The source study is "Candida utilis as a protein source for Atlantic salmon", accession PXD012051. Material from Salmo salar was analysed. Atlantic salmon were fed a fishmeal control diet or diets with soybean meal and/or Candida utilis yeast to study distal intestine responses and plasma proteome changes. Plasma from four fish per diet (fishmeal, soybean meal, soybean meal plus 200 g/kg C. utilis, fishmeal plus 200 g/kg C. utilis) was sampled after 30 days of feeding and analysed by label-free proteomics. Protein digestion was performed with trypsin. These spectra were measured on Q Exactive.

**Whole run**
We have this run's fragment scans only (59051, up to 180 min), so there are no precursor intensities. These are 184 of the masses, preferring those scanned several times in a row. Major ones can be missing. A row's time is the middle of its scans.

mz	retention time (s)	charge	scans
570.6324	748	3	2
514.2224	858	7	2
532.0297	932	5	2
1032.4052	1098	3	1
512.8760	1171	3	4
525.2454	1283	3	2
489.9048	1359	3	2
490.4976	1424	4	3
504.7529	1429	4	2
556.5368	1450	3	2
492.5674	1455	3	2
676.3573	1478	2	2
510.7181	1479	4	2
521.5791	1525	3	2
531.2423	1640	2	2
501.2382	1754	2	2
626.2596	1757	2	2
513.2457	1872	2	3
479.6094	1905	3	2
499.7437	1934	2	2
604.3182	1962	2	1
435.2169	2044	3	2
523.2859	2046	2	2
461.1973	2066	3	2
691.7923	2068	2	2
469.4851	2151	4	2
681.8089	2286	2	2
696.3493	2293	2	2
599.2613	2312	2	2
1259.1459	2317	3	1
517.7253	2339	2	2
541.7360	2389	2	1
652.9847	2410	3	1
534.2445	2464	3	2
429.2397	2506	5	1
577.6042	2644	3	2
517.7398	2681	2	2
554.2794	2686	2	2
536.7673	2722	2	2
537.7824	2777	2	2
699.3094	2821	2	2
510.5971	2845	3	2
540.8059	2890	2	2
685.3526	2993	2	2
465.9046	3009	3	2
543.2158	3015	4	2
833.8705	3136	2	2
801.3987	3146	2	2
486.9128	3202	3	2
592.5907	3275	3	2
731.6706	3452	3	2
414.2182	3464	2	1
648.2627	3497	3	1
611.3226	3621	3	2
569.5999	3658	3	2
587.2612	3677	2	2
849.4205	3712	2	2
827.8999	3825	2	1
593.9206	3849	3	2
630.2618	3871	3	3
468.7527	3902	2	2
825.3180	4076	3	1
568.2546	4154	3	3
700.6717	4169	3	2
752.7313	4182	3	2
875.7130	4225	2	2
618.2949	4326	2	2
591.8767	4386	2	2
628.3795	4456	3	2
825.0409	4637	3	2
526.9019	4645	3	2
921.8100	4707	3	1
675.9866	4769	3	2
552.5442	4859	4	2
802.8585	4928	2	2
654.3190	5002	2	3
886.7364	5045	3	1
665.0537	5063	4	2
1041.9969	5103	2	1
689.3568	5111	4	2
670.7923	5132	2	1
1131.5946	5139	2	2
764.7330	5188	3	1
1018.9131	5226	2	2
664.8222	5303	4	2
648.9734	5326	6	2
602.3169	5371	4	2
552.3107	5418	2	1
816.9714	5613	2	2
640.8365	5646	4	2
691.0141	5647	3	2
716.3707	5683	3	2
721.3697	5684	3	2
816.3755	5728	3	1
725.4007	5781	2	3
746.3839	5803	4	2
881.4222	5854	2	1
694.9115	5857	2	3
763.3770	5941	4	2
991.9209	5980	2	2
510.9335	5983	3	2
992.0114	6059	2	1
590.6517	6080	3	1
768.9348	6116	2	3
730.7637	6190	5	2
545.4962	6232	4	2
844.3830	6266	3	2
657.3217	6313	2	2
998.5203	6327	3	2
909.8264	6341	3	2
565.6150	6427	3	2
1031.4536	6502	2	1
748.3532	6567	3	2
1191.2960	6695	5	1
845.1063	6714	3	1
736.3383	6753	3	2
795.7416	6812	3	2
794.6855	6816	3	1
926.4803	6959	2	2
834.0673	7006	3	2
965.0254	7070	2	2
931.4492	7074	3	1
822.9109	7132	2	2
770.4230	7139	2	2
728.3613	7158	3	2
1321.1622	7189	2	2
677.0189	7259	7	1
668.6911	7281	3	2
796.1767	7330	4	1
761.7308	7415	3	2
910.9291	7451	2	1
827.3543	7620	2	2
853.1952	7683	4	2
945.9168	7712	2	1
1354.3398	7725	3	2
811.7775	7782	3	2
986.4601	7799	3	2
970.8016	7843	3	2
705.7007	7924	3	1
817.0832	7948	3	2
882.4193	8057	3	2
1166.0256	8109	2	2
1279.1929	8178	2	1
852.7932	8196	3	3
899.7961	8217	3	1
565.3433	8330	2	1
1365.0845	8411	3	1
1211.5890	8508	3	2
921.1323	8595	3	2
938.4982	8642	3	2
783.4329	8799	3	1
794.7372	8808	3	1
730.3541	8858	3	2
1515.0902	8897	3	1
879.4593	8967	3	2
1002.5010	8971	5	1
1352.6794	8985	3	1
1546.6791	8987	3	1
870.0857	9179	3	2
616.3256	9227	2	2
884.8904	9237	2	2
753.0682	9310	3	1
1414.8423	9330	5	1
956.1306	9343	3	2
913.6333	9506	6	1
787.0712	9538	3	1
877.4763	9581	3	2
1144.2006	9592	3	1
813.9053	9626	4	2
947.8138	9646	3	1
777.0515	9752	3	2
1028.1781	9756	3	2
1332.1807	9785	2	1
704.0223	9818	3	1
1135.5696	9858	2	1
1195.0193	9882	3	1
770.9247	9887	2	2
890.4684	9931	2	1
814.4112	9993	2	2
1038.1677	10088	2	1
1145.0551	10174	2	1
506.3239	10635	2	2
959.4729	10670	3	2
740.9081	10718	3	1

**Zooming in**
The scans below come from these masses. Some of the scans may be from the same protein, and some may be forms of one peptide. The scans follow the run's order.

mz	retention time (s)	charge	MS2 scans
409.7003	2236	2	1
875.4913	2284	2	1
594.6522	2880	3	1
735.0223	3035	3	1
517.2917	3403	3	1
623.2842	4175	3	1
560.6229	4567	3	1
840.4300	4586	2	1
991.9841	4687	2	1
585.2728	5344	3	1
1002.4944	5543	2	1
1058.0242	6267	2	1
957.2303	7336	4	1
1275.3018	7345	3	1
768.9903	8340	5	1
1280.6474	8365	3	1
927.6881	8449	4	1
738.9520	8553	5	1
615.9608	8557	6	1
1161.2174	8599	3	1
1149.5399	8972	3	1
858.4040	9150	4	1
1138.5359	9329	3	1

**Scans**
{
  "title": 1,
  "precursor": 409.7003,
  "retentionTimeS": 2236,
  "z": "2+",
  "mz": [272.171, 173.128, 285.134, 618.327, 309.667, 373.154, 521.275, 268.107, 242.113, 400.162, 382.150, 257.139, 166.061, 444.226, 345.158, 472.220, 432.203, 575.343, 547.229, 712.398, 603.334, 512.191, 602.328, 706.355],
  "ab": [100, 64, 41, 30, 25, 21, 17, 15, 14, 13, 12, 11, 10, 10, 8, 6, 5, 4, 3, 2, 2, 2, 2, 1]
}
Interpreted peaks:
272.171  y2 +PR
444.226  y4 +GD
432.203  b4
547.229  b5 +D
Possible peptides: {"MSRGDPR": "probable"}

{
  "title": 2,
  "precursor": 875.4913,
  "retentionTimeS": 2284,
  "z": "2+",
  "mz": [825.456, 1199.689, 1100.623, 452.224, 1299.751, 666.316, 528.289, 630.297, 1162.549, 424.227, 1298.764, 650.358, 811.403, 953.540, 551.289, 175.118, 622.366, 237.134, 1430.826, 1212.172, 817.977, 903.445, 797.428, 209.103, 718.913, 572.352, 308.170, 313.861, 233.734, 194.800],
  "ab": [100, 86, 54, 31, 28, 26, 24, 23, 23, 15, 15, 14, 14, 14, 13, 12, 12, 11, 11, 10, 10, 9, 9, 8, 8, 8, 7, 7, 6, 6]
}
Interpreted peaks:
175.118  y1 +R
528.289  y4 +PQQ
825.456  y7 +PSL
953.540  y8 +K
1100.623  y9 +F
1199.689  y10 +V
1298.764  y11 +V
817.977  y14++ +KAH
452.224  b4
551.289  b5 +V
650.358  b6 +V
797.428  b7 +F
424.227  a4
622.366  a6
209.103  internal AH
237.134  internal HV
308.170  internal AHV
Possible peptides: {"DKAHVVFKPSLPQQR": "confident"}

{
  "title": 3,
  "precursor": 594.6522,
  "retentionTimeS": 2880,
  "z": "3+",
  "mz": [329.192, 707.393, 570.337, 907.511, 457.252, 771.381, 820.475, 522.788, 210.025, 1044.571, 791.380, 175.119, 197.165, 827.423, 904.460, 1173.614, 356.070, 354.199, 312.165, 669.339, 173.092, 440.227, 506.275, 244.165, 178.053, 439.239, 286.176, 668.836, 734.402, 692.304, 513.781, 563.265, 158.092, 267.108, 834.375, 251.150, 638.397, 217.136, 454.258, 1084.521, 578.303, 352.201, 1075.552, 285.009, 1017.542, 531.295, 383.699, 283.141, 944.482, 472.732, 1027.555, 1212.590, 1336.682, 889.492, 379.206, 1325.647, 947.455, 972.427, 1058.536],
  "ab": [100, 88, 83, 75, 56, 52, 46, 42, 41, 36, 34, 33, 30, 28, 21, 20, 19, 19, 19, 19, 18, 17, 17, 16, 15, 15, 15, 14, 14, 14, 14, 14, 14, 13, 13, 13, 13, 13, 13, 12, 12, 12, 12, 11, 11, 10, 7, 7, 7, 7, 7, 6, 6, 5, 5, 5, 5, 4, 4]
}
Interpreted peaks:
175.119  y1 +R
329.192  y3 +PG
457.252  y4 +Q
570.337  y5 +L
707.393  y6 +H
354.199  y6++
820.475  y7 +L
907.511  y8 +S
454.258  y8++
1044.571  y9 +H
522.788  y9++
1173.614  y10 +E
1336.682  y11 +Y
668.836  y11++
827.423  y14++ +LGF
1075.552  b9
158.092  y1-NH3
312.165  y3-NH3
439.239  y4-H2O
440.227  y4-NH3
889.492  y8-H2O
1027.555  y9-NH3
513.781  y9-H2O++
578.303  y10-H2O++
472.732  b8-H2O++
1058.536  b9-NH3
251.150  internal LH
267.108  internal EH
283.141  internal QPG
379.206  internal HLQ
669.339  y11++ iso1
Possible peptides: {"KLGFYEHSLHLQPGR": "confident"}

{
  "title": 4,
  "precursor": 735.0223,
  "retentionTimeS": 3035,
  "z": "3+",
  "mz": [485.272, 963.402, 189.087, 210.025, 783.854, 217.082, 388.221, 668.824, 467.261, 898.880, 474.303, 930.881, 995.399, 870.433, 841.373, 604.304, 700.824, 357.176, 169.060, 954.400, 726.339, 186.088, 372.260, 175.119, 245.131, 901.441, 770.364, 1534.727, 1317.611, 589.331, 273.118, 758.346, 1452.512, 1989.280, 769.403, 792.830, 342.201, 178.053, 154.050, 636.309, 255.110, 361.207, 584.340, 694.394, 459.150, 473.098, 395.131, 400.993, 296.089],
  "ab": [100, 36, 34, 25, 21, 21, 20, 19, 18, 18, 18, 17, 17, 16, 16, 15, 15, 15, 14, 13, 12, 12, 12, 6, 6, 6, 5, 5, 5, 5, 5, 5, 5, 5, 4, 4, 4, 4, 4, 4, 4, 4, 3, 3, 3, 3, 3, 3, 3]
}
Interpreted peaks:
388.221  y4
485.272  y5 +P
584.340  y6 +V
361.207  y7++ +H
901.441  y16++
186.088  b2 +AN
273.118  b3 +S
467.261  y5-H2O
769.403  y14-H2O++
169.060  b2-NH3
255.110  b3-H2O
Possible peptides: {"ANSQDMETFKTEVHVPPGSK with an M+1 precursor": "probable"}

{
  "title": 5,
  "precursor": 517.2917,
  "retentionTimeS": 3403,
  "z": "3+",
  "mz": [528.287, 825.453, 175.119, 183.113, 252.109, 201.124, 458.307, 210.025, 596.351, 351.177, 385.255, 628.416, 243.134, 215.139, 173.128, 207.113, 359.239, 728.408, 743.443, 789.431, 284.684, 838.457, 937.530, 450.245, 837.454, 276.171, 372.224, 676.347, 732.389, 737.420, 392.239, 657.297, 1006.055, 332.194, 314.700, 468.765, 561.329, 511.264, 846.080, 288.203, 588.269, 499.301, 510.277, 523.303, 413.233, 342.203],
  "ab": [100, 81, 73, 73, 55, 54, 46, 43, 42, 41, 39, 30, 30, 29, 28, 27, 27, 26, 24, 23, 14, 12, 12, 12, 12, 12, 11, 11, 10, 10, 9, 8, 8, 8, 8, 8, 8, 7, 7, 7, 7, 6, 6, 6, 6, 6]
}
Compared with scan 2, this peptide measures about 200.11 Da lighter. Recurring here: that scan's y1, y4 and y7. Shifted by that mass: scan 2's b4 to 252.109 (b2 here), b5 to 351.177 (b3 here), b6 to 450.245 (b4 here).
Interpreted peaks:
175.119  y1 +R
528.287  y4 +PQQ
728.408  y6 +SL
825.453  y7 +P
413.233  y7++
252.109  b2 +(carb)-AH
351.177  b3 +V
450.245  b4 +V
510.277  y4-H2O
511.264  y4-NH3
468.765  y8-NH3++
Possible peptides: {"(carb)-AHVVFKPSLPQQR": "probable"}

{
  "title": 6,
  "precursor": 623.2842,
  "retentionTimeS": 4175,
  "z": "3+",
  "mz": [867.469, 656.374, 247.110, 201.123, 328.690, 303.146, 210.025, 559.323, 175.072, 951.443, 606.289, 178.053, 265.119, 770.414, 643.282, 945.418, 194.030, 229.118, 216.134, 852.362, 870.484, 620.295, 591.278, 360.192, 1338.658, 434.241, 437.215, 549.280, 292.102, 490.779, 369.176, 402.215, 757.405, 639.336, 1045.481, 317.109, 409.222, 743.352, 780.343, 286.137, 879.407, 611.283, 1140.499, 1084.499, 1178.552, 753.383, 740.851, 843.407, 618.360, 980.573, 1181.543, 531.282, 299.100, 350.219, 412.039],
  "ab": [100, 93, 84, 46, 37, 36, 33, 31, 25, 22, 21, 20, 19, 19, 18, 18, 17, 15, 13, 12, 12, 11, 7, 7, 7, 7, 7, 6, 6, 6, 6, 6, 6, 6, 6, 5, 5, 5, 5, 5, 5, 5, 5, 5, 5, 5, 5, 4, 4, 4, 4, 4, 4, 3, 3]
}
Interpreted peaks:
303.146  y2 +HF
402.215  y3 +V
549.280  y4 +F
743.352  y6 +GH
945.418  y8 +SD
1181.543  y10 +HV
591.278  y10++
740.851  y13++ +GEL
317.109  b3 +DSN
299.100  b3-H2O
175.072  a2
Possible peptides: {"DSNAGELHVSDGHFVHF": "probable"}

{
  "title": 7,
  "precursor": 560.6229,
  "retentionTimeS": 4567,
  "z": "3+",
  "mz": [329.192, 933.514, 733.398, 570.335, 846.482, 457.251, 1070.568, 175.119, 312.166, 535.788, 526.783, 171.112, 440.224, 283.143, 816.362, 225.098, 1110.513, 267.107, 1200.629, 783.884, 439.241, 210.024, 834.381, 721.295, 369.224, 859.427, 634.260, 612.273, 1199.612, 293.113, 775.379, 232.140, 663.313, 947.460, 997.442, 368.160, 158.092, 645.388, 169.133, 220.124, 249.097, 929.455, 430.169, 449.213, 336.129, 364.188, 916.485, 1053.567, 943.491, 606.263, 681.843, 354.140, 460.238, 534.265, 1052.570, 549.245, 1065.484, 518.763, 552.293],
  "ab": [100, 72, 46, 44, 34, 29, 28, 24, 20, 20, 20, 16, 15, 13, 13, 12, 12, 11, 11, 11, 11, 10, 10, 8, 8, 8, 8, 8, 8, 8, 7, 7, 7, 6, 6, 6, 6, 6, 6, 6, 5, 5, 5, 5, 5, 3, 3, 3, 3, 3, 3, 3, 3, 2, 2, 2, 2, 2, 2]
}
Interpreted peaks:
175.119  y1 +R
232.140  y2 +G
329.192  y3 +P
457.251  y4 +Q
570.335  y5 +L
733.398  y6 +Y
846.482  y7 +L
933.514  y8 +S
1070.568  y9 +H
535.788  y9++
1199.612  y10 +E
681.843  y11++ +Y
783.884  y13++ +GF
171.112  b2 +LG
834.381  b7
947.460  b8 +L
1110.513  b9 +Y
158.092  y1-NH3
312.166  y3-NH3
439.241  y4-H2O
440.224  y4-NH3
916.485  y8-NH3
1052.570  y9-H2O
526.783  y9-H2O++
775.379  y13-NH3++
816.362  b7-H2O
929.455  b8-H2O
225.098  internal HS
249.097  internal EH-H2O
267.107  internal EH
293.113  internal YE
336.129  internal EHS-H2O
354.140  internal EHS
364.188  internal SLY
368.160  internal GFY
430.169  internal YEH
Possible peptides: {"LGFYEHSLYLQPGR": "confident"}

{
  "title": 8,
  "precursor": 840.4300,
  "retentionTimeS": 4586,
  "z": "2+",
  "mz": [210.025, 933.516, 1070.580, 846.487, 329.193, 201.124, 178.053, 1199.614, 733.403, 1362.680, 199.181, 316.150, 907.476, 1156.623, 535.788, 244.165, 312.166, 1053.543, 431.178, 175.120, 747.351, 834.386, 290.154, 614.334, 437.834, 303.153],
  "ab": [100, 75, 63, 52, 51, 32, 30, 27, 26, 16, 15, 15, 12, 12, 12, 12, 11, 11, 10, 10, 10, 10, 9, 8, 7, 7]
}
Same neutral mass as scan 7, at another charge and at about the same time. Recurring here: scan 7's y1, y3, y6, y7, y8, y9, y9++ and y10.
Interpreted peaks:
175.120  y1 +R
329.193  y3 +PG
733.403  y6 +YLQ
846.487  y7 +L
933.516  y8 +S
1070.580  y9 +H
535.788  y9++
1199.614  y10 +E
1362.680  y11 +Y
747.351  b6
834.386  b7 +S
312.166  y3-NH3
1053.543  y9-NH3
201.124  internal SL
Possible peptides: {"LGFYEHSLYLQPGR": "confident"}

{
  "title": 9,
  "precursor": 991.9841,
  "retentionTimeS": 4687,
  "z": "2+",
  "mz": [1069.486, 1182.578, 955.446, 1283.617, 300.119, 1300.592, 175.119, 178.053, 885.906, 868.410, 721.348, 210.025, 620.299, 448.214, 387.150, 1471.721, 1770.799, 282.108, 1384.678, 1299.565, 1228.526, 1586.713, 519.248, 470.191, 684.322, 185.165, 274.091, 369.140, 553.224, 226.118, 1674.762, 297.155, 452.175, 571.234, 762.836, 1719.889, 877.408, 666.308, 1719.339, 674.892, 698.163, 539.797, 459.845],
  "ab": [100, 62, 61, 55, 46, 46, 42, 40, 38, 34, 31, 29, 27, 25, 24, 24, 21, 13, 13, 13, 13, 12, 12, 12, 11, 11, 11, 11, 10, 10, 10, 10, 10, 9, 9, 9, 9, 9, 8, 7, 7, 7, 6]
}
Interpreted peaks:
175.119  y1 +R
448.214  y4 +SAD
519.248  y5 +A
620.299  y6 +T
721.348  y7 +T
868.410  y8 +F
955.446  y9 +S
1069.486  y10 +N
1182.578  y11 +L
1283.617  y12 +T
1384.678  y13 +T
1471.721  y14 +S
1586.713  y15 +D
1770.799  y17 +PS
885.906  y17++
684.322  y13-NH3++
877.408  y17-NH3++
185.165  a2
282.108  internal PSD-H2O
300.119  internal PSD
387.150  internal PSDS
Possible peptides: {"VLPSDSTTLNSFTTASADR": "confident"}

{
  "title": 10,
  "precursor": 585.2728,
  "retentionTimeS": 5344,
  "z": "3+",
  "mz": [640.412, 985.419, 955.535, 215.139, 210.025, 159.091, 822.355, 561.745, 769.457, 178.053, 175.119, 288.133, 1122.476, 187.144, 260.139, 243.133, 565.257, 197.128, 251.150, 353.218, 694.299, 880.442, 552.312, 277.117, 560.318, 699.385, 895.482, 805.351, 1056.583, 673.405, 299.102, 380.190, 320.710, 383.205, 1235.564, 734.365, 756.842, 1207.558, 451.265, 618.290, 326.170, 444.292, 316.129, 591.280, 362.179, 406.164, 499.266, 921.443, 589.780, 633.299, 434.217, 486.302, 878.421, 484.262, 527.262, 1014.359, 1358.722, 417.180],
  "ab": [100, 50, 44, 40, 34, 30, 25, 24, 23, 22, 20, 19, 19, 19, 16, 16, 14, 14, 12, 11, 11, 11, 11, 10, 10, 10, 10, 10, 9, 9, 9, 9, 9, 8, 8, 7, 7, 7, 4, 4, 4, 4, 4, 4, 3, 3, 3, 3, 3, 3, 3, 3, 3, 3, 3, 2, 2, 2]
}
Interpreted peaks:
175.119  y1 +R
434.217  y3 +MQ
565.257  y4 +M
694.299  y5 +E
822.355  y6 +Q
985.419  y7 +Y
1122.476  y8 +H
561.745  y8++
1235.564  y9 +L
618.290  y9++
243.133  b2 +IE
215.139  a2
362.179  internal ELH-H2O
380.190  internal ELH
527.262  internal FELH
Possible peptides: {"IEFELHYQEMMQR": "confident"}

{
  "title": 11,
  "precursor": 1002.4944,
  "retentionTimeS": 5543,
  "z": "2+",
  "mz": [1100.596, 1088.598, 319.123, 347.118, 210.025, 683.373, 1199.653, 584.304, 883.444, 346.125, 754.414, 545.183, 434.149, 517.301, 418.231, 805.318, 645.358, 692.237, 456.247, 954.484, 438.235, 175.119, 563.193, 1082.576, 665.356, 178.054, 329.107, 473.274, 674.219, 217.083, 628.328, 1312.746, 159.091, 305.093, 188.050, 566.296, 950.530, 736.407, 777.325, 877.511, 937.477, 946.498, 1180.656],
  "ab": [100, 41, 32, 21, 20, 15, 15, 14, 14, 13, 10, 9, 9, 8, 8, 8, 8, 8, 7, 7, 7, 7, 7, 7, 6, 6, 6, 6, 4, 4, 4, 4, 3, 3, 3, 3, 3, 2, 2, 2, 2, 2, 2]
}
Interpreted peaks:
418.231  y4
517.301  y5 +V
645.358  y6 +Q
1100.596  y11
1199.653  y12 +V
1312.746  y13 +L
347.118  b2 +C(cam)W
434.149  b3 +S
563.193  b4 +E
692.237  b5 +E
805.318  b6 +L
628.328  y6-NH3
1082.576  y11-H2O
329.107  b2-H2O
545.183  b4-H2O
674.219  b5-H2O
319.123  a2
777.325  a6
217.083  internal SE
346.125  internal SEE
456.247  internal PGSTI
584.304  internal PGSTIQ
159.091  immonium W
Possible peptides: {"C(cam)WSEELVPGSTIQVAEAK": "confident"}

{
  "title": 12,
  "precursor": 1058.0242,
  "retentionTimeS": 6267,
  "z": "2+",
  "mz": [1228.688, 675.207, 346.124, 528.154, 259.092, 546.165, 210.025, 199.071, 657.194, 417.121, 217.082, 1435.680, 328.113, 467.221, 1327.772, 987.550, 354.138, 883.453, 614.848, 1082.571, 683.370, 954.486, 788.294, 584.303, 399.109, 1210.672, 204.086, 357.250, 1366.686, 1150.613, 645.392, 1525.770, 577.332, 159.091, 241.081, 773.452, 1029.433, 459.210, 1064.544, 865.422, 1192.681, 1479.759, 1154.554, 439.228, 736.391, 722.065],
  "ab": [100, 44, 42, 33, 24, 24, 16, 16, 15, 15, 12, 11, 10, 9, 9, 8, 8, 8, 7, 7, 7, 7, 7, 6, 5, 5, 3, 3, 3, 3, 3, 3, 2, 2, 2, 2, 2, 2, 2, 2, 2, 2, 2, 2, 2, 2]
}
Interpreted peaks:
645.392  y6
773.452  y7 +Q
1228.688  y12
614.848  y12++
417.121  b3 +C(pyrocam)WS
546.165  b4 +E
675.207  b5 +E
788.294  b6 +L
1210.672  y12-H2O
399.109  b3-H2O
528.154  b4-H2O
657.194  b5-H2O
199.071  internal SE-H2O
217.082  internal SE
241.081  internal EE-H2O
259.092  internal EE
328.113  internal SEE-H2O
346.124  internal SEE
459.210  internal SEEL
584.303  internal PGSTIQ
159.091  immonium W
Possible peptides: {"C(pyrocam)WSEELVPGSTIQVAEAKK": "possible"}

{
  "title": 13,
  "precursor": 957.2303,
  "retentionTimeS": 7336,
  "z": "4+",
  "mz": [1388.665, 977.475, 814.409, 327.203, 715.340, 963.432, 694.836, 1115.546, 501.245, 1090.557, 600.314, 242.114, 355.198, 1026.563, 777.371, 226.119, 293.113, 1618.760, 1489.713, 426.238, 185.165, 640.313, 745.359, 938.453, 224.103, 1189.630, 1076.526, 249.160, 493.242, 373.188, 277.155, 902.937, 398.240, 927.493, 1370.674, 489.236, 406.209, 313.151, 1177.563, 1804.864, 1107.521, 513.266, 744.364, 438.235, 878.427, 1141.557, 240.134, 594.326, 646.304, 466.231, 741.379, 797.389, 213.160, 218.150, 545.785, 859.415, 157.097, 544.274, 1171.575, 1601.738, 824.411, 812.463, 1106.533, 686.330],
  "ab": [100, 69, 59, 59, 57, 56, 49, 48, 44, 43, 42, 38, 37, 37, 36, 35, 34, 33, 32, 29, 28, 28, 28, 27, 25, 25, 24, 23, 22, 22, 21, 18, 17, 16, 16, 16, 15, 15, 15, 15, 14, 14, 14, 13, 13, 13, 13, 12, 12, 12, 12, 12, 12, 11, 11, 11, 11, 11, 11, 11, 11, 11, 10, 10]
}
Interpreted peaks:
218.150  y2 +AK
406.209  y4 +GM
493.242  y5 +S
640.313  y6 +F
777.371  y7 +H
963.432  y9 +GE
1076.526  y10 +L
1177.563  y11 +T
646.304  y12++ +N
1388.665  y13 +P
694.836  y13++
1489.713  y14 +T
745.359  y14++
1618.760  y15 +E
859.415  y16++ +V
1804.864  y17 +S
902.937  y17++
938.453  y18++ +A
1115.546  y22++
213.160  b2 +LV
812.463  b7
927.493  b8 +D
1026.563  b9 +V
1189.630  b10 +Y
686.330  y13-NH3++
1601.738  y15-NH3
1106.533  y22-H2O++
185.165  a2
224.103  internal PSG-H2O
226.119  internal PQ
242.114  internal PSG
249.160  internal YI-CO
277.155  internal YI
293.113  internal YE
313.151  internal TPN
355.198  internal PSGI
373.188  internal PQF
426.238  internal PNTL
501.245  internal PQFQ
513.266  internal PSGIAS
600.314  internal PQFQV
715.340  internal PQFQVD
Possible peptides: {"LVPQFQVDVYIYEPSGIASVETPNTLGEHFSGMAK with an M+2 precursor": "confident"}

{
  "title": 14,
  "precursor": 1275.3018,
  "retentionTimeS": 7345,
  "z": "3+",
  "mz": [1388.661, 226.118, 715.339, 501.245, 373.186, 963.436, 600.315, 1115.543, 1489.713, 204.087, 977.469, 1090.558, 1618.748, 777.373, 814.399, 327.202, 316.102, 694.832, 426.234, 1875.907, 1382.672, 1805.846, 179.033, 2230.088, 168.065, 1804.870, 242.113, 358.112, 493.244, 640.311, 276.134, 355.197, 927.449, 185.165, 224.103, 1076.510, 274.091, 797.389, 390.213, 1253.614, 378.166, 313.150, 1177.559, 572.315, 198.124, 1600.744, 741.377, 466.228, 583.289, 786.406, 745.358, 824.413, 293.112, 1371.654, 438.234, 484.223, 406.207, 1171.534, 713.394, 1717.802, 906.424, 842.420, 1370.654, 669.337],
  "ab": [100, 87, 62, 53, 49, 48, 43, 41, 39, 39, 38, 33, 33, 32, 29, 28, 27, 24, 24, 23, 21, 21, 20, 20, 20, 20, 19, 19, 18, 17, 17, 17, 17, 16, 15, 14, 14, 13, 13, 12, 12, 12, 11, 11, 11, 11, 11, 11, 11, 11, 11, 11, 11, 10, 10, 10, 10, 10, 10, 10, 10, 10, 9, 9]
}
Interpreted peaks:
406.207  y4
493.244  y5 +S
640.311  y6 +F
777.373  y7 +H
906.424  y8 +E
963.436  y9 +G
1076.510  y10 +L
1177.559  y11 +T
1388.661  y13 +PN
694.832  y13++
1489.713  y14 +T
745.358  y14++
1618.748  y15 +E
1717.802  y16 +V
1804.870  y17 +S
1875.907  y18 +A
2230.088  y22
1115.543  y22++
713.394  b6
1370.654  y13-H2O
1371.654  y13-NH3
1600.744  y15-H2O
1171.534  y23-NH3++
185.165  a2
224.103  internal PSG-H2O
242.113  internal PSG
313.150  internal TPN
355.197  internal PSGI
373.186  internal PQF
378.166  internal DVY
426.234  internal PNTL
501.245  internal PQFQ
600.315  internal PQFQV
715.339  internal PQFQVD
Possible peptides: {"LVPQFQVDVYIYEPSGIASVETPNTLGEHFSGMAK": "probable"}

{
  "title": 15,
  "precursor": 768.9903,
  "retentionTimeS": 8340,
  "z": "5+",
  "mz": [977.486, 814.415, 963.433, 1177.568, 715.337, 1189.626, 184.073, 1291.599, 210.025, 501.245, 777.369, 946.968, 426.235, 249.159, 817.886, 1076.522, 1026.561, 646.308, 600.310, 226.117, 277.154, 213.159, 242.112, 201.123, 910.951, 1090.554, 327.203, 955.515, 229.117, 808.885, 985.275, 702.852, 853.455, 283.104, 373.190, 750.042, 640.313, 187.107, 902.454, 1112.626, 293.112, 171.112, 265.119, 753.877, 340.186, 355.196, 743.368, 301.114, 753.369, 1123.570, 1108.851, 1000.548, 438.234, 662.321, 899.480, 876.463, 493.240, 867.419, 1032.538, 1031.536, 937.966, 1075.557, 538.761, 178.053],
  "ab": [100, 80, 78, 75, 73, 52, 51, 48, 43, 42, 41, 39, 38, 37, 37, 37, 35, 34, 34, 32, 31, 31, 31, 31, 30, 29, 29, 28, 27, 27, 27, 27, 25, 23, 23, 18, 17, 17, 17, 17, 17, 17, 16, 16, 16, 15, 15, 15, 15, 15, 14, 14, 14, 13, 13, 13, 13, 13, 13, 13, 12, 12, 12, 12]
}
Interpreted peaks:
493.240  y5
640.313  y6 +F
777.369  y7 +H
963.433  y9 +GE
1076.522  y10 +L
538.761  y10++
1177.568  y11 +T
1291.599  y12 +N
646.308  y12++
702.852  y13++ +L
753.369  y14++ +T
817.886  y15++ +E
867.419  y16++ +V
910.951  y17++ +S
1123.570  y22++
213.159  b2 +LV
1026.561  b9
1189.626  b10 +Y
201.123  y2-NH3
808.885  y15-H2O++
937.966  y18-NH3++
242.112  internal PSG
355.196  internal PSGI
426.235  internal PSGIA
501.245  internal PQFQ
600.310  internal PQFQV
715.337  internal PQFQVD
753.877  y14++ iso1
Possible peptides: {"LVPQFQVDVYIYEPSGIASVETLNTLGEHFSGMAK with an M+1 precursor": "confident"}

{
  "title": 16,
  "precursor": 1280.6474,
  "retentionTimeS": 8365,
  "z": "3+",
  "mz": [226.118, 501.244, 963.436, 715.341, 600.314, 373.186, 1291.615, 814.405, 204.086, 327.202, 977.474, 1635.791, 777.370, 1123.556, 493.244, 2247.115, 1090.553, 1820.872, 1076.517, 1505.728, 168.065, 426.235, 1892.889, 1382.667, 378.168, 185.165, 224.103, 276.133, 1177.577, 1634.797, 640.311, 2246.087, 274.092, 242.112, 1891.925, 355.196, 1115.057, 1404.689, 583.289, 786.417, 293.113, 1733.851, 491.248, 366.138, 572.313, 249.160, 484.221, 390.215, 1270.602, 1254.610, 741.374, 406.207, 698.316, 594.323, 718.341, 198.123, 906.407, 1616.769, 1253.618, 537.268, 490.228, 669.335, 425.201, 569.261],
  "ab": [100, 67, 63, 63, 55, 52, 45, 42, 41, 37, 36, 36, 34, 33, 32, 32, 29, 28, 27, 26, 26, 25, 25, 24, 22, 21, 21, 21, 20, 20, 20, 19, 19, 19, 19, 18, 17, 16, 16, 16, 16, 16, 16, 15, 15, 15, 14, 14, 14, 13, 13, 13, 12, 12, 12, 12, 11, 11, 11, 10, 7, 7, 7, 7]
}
Interpreted peaks:
406.207  y4
493.244  y5 +S
640.311  y6 +F
777.370  y7 +H
906.407  y8 +E
963.436  y9 +G
1076.517  y10 +L
1177.577  y11 +T
1291.615  y12 +N
1404.689  y13 +L
1505.728  y14 +T
1634.797  y15 +E
1733.851  y16 +V
1820.872  y17 +S
1891.925  y18 +A
2246.087  y22
1123.556  y22++
1616.769  y15-H2O
1115.057  y22-NH3++
185.165  a2
224.103  internal PSG-H2O
242.112  internal PSG
355.196  internal PSGI
373.186  internal PQF
378.168  internal DVY
426.235  internal PSGIA
490.228  internal FQVD
491.248  internal DVYI
501.244  internal PQFQ
569.261  internal YIYE
600.314  internal PQFQV
715.341  internal PQFQVD
1635.791  y15 iso1
Possible peptides: {"LVPQFQVDVYIYEPSGIASVETLNTLGEHFSGMAK": "probable"}

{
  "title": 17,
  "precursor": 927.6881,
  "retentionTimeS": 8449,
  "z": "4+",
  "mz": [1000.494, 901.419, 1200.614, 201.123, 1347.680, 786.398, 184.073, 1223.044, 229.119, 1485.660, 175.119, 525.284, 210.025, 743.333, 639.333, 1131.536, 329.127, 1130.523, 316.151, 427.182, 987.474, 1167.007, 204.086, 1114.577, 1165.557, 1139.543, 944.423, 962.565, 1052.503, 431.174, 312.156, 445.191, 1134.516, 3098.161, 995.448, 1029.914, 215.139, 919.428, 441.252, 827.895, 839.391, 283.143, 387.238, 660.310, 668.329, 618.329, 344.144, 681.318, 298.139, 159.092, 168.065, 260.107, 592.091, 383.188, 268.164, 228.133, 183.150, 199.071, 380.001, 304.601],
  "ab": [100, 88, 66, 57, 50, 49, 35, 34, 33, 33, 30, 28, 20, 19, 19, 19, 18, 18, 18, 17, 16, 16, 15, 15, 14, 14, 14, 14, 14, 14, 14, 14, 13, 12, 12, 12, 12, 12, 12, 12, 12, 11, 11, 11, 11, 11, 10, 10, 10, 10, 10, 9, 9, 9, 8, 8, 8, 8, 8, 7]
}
Interpreted peaks:
175.119  y1 +R
525.284  y4 +HNV
639.333  y5 +N
786.398  y6 +F
901.419  y7 +D
1000.494  y8 +V
1200.614  y10 +SI
1347.680  y11 +F
944.423  y15++
1223.044  y20++
919.428  b8
1130.523  b10-H2O
1131.536  b10-NH3
201.123  internal TV
215.139  internal TI
229.119  internal VE
260.107  internal MQ
344.144  internal LDD
445.191  internal DDLT
Possible peptides: {"MKQTVEAMQTILDDLTM(ox)DDYFSIVDFNHNVR with an M+2 precursor": "probable"}

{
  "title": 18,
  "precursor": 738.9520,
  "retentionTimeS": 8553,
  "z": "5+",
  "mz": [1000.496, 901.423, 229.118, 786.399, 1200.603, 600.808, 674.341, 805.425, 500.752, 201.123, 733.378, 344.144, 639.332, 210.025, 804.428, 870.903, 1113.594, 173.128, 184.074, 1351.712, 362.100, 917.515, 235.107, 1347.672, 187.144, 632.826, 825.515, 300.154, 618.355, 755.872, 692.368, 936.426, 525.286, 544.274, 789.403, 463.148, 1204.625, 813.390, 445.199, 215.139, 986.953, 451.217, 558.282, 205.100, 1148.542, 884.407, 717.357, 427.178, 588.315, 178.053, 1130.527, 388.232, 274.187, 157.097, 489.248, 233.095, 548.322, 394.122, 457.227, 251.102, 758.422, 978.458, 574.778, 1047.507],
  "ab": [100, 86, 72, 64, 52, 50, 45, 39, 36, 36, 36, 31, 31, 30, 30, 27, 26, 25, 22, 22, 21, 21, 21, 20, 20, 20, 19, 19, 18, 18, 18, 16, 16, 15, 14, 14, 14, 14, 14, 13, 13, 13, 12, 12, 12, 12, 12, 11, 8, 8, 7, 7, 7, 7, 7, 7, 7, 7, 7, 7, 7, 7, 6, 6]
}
Interpreted peaks:
274.187  y2 +VR
388.232  y3 +N
525.286  y4 +H
639.332  y5 +N
786.399  y6 +F
901.423  y7 +D
451.217  y7++
1000.496  y8 +V
500.752  y8++
1113.594  y9 +I
1200.603  y10 +S
600.808  y10++
1347.672  y11 +F
674.341  y11++
755.872  y12++ +Y
813.390  y13++ +D
870.903  y14++ +D
936.426  y15++ +M
986.953  y16++ +T
489.248  b4
588.315  b5 +V
717.357  b6 +E
1047.507  b9 +AMQ
1148.542  b10 +T
574.778  b10++
884.407  y7-NH3
1130.527  b10-H2O
173.128  internal TV-CO
187.144  internal TI-CO
201.123  internal TV
205.100  internal TM-CO
215.139  internal TI
229.118  internal VE
233.095  internal TM
235.107  internal FS
300.154  internal VEA
344.144  internal LDD
362.100  internal MDD
394.122  internal DDY
457.227  internal ILDD
463.148  internal TMDD
Possible peptides: {"MKQTVEAMQTILDDLTMDDYFSIVDFNHNVR with an M+1 precursor": "confident"}

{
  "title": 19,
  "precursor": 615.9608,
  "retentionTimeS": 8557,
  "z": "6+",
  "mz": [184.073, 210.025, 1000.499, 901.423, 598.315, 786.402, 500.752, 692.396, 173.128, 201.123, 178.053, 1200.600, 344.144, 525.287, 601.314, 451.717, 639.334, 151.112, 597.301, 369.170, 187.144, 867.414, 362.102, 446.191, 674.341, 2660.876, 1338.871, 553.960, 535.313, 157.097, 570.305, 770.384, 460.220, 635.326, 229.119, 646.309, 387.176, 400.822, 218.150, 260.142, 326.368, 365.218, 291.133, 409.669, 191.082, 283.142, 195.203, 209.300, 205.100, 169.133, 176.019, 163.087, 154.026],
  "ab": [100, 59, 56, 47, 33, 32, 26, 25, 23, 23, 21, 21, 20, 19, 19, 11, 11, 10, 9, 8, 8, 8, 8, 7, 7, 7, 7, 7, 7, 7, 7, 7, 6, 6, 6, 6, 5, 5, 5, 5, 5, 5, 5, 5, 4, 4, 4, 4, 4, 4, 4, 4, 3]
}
Interpreted peaks:
525.287  y4
639.334  y5 +N
786.402  y6 +F
901.423  y7 +D
1000.499  y8 +V
500.752  y8++
1200.600  y10 +SI
674.341  y11++ +F
260.142  b2 +MK
460.220  b8++
570.305  b5-H2O
770.384  b7-H2O
344.144  internal LDD
362.102  internal MDD
Possible peptides: {"MKQTVEAMQTILDDLTMDDYFSIVDFNHNVR with an M+1 precursor": "probable"}

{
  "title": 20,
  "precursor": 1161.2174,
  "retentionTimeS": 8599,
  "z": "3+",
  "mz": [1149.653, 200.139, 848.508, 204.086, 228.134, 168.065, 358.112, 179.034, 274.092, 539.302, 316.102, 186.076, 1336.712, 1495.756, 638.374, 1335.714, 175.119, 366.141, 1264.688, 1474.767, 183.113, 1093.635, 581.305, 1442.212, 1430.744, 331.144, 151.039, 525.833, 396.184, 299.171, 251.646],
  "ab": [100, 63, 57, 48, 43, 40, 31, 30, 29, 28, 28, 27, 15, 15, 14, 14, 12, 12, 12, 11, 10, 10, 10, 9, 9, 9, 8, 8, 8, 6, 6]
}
Interpreted peaks:
175.119  y1 +R
539.302  y4 +NHL
638.374  y5 +V
848.508  y7 +PL
1149.653  y10 +GPF
1264.688  y11 +D
1335.714  y12 +A
1495.756  y13 +C(cam)
228.134  b2 +NL
396.184  b5-NH3
581.305  b7-H2O
200.139  a2
299.171  internal LGGA
1336.712  y12 iso1
Possible peptides: {"NLGGASVWTLDMDDFSGAFC(cam)ADGPFPLVNHLR with an M+2 precursor": "probable"}

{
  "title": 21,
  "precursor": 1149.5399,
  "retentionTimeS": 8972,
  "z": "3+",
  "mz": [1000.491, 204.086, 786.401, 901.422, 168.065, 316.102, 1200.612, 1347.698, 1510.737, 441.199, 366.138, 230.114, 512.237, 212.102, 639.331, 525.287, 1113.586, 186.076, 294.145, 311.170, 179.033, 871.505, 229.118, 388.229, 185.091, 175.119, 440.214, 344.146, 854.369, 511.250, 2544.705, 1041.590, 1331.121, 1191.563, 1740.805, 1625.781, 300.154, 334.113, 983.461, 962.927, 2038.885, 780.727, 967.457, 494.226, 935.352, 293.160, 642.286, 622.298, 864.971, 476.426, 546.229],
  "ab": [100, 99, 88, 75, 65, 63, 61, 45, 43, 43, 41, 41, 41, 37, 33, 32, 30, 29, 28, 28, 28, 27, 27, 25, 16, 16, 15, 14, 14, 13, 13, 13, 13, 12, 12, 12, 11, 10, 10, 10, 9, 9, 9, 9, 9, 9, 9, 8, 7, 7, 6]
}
Interpreted peaks:
175.119  y1 +R
388.229  y3 +NV
525.287  y4 +H
639.331  y5 +N
786.401  y6 +F
901.422  y7 +D
1000.491  y8 +V
1113.586  y9 +I
1200.612  y10 +S
1347.698  y11 +F
1510.737  y12 +Y
1625.781  y13 +D
1740.805  y14 +D
230.114  b2 +QT
622.298  y5-NH3
983.461  y8-NH3
212.102  b2-H2O
311.170  b3-H2O
440.214  b4-H2O
441.199  b4-NH3
511.250  b5-H2O
512.237  b5-NH3
642.286  b6-H2O
229.118  internal VE
300.154  internal VEA
344.146  internal LDD
Possible peptides: {"QTVEAMQTILDDLTM(ox)DDYFSIVDFNHNVR": "likely", "QTVEAM(ox)QTILDDLTMDDYFSIVDFNHNVR": "unlikely"}

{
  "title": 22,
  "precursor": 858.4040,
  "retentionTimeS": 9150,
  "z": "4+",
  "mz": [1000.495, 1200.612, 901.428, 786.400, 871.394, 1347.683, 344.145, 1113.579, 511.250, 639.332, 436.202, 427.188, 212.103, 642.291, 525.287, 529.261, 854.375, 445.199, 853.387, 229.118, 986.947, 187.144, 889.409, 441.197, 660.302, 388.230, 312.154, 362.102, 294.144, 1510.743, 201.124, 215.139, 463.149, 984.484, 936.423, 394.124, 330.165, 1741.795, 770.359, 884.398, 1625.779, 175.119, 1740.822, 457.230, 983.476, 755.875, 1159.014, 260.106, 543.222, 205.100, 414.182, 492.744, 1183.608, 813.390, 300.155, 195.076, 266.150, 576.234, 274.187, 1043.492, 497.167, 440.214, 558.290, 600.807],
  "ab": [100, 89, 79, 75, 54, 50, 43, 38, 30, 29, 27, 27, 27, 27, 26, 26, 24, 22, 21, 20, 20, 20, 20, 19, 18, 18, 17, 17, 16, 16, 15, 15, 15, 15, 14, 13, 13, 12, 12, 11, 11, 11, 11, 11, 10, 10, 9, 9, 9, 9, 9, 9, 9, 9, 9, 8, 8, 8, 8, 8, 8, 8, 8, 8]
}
Interpreted peaks:
175.119  y1 +R
274.187  y2 +V
388.230  y3 +N
525.287  y4 +H
639.332  y5 +N
786.400  y6 +F
901.428  y7 +D
1000.495  y8 +V
1113.579  y9 +I
1200.612  y10 +S
600.807  y10++
1347.683  y11 +F
1510.743  y12 +Y
755.875  y12++
1625.779  y13 +D
813.390  y13++
936.423  y15++ +MD
986.947  y16++ +T
1043.492  y17++ +L
529.261  b5
660.302  b6 +M
889.409  b8 +QT
884.398  y7-NH3
983.476  y8-NH3
212.103  b2-H2O
312.154  b3-NH3
440.214  b4-H2O
441.197  b4-NH3
511.250  b5-H2O
642.291  b6-H2O
871.394  b8-H2O
984.484  b9-H2O
187.144  internal TI-CO
201.124  internal TV
215.139  internal TI
229.118  internal VE
260.106  internal MQ
300.155  internal VEA
330.165  internal TVE
344.145  internal LDD
362.102  internal MDD
394.124  internal DDY
457.230  internal ILDD
463.149  internal TMDD
Possible peptides: {"QTVEAMQTILDDLTMDDYFSIVDFNHNVR": "confident"}

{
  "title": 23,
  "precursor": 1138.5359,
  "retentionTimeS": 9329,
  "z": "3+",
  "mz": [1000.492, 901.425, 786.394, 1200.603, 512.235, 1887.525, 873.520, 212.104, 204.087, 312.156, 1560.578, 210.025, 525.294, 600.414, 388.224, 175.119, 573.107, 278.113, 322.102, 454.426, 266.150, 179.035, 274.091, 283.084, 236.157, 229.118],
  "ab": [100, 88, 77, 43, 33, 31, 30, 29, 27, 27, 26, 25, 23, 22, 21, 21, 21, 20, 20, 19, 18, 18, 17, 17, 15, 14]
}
Compared with scan 22, the neutral mass is about 17.00 Da lighter. Recurring here: that scan's y1, y3, y4, y6, y7, y8 and y10.
Interpreted peaks:
175.119  y1 +R
388.224  y3 +NV
525.294  y4 +H
786.394  y6 +FN
901.425  y7 +D
1000.492  y8 +V
1200.603  y10 +SI
312.156  b3 +(pyro)-QTV
512.235  b5 +EA
229.118  internal VE
Possible peptides: {"(pyro)-QTVEAMQTILDDLTMDDYFSIVDFNHNVR": "probable"}

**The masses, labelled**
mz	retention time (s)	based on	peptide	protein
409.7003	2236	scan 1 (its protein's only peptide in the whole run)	MSRGDPR	Serrate RNA effector molecule homolog isoform X1 (A0A1S3LRH5) (rests on one peptide)
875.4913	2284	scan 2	DKAHVVFKPSLPQQR	a variant or close relative of Inter-alpha-trypsin inhibitor heavy chain H2 (A0A1S3SG78)
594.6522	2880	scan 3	KLGFYEHSLHLQPGR	a variant or close relative of Inter-alpha-trypsin inhibitor heavy chain H2 (A0A1S3SG78)
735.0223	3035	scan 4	ANSQDMETFKTEVHVPPGSK with an M+1 precursor	Inter-alpha-trypsin inhibitor heavy chain H2 (A0A1S3SG78)
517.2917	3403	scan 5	(carb)-AHVVFKPSLPQQR	a variant or close relative of Inter-alpha-trypsin inhibitor heavy chain H2 (A0A1S3SG78)
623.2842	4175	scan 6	DSNAGELHVSDGHFVHF	Inter-alpha-trypsin inhibitor heavy chain H2 (A0A1S3SG78)
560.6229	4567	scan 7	LGFYEHSLYLQPGR	Inter-alpha-trypsin inhibitor heavy chain H2 (A0A1S3SG78)
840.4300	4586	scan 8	LGFYEHSLYLQPGR	Inter-alpha-trypsin inhibitor heavy chain H2 (A0A1S3SG78)
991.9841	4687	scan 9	VLPSDSTTLNSFTTASADR	a variant or close relative of Inter-alpha-trypsin inhibitor heavy chain H2 (A0A1S3SG78)
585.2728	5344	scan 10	IEFELHYQEMMQR	Inter-alpha-trypsin inhibitor heavy chain H2 (A0A1S3SG78)
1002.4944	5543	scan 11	C(cam)WSEELVPGSTIQVAEAK	Inter-alpha-trypsin inhibitor heavy chain H2 (A0A1S3SG78)
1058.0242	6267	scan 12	C(pyrocam)WSEELVPGSTIQVAEAKK (only a guess)	Inter-alpha-trypsin inhibitor heavy chain H2 (A0A1S3SG78), if the peptide is right
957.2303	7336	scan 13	LVPQFQVDVYIYEPSGIASVETPNTLGEHFSGMAK with an M+2 precursor	Inter-alpha-trypsin inhibitor heavy chain H2 (A0A1S3SG78)
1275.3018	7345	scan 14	LVPQFQVDVYIYEPSGIASVETPNTLGEHFSGMAK	Inter-alpha-trypsin inhibitor heavy chain H2 (A0A1S3SG78)
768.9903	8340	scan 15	LVPQFQVDVYIYEPSGIASVETLNTLGEHFSGMAK with an M+1 precursor	a variant or close relative of Inter-alpha-trypsin inhibitor heavy chain H2 (A0A1S3SG78)
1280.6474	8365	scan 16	LVPQFQVDVYIYEPSGIASVETLNTLGEHFSGMAK	a variant or close relative of Inter-alpha-trypsin inhibitor heavy chain H2 (A0A1S3SG78)
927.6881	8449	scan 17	MKQTVEAMQTILDDLTM(ox)DDYFSIVDFNHNVR with an M+2 precursor	Inter-alpha-trypsin inhibitor heavy chain H2 (A0A1S3SG78)
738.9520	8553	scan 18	MKQTVEAMQTILDDLTMDDYFSIVDFNHNVR with an M+1 precursor	Inter-alpha-trypsin inhibitor heavy chain H2 (A0A1S3SG78)
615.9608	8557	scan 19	MKQTVEAMQTILDDLTMDDYFSIVDFNHNVR with an M+1 precursor	Inter-alpha-trypsin inhibitor heavy chain H2 (A0A1S3SG78)
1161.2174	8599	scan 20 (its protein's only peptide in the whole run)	NLGGASVWTLDMDDFSGAFC(cam)ADGPFPLVNHLR with an M+2 precursor	chia.1 (rests on one peptide)
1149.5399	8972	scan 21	QTVEAMQTILDDLTM(ox)DDYFSIVDFNHNVR (site uncertain)	Inter-alpha-trypsin inhibitor heavy chain H2 (A0A1S3SG78)
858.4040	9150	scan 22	QTVEAMQTILDDLTMDDYFSIVDFNHNVR	Inter-alpha-trypsin inhibitor heavy chain H2 (A0A1S3SG78)
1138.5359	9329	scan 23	(pyro)-QTVEAMQTILDDLTMDDYFSIVDFNHNVR	Inter-alpha-trypsin inhibitor heavy chain H2 (A0A1S3SG78)

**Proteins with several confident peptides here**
- Scans 2, 3, 4, 5, 6, 7, 8, 9, 10, 11, 13, 14, 15, 16, 17, 18, 19, 21, 22 and 23: 13 peptides of Inter-alpha-trypsin inhibitor heavy chain H2 (LOC106609267, A0A1S3SG78) or of its close relatives. Scan 12 may belong here too.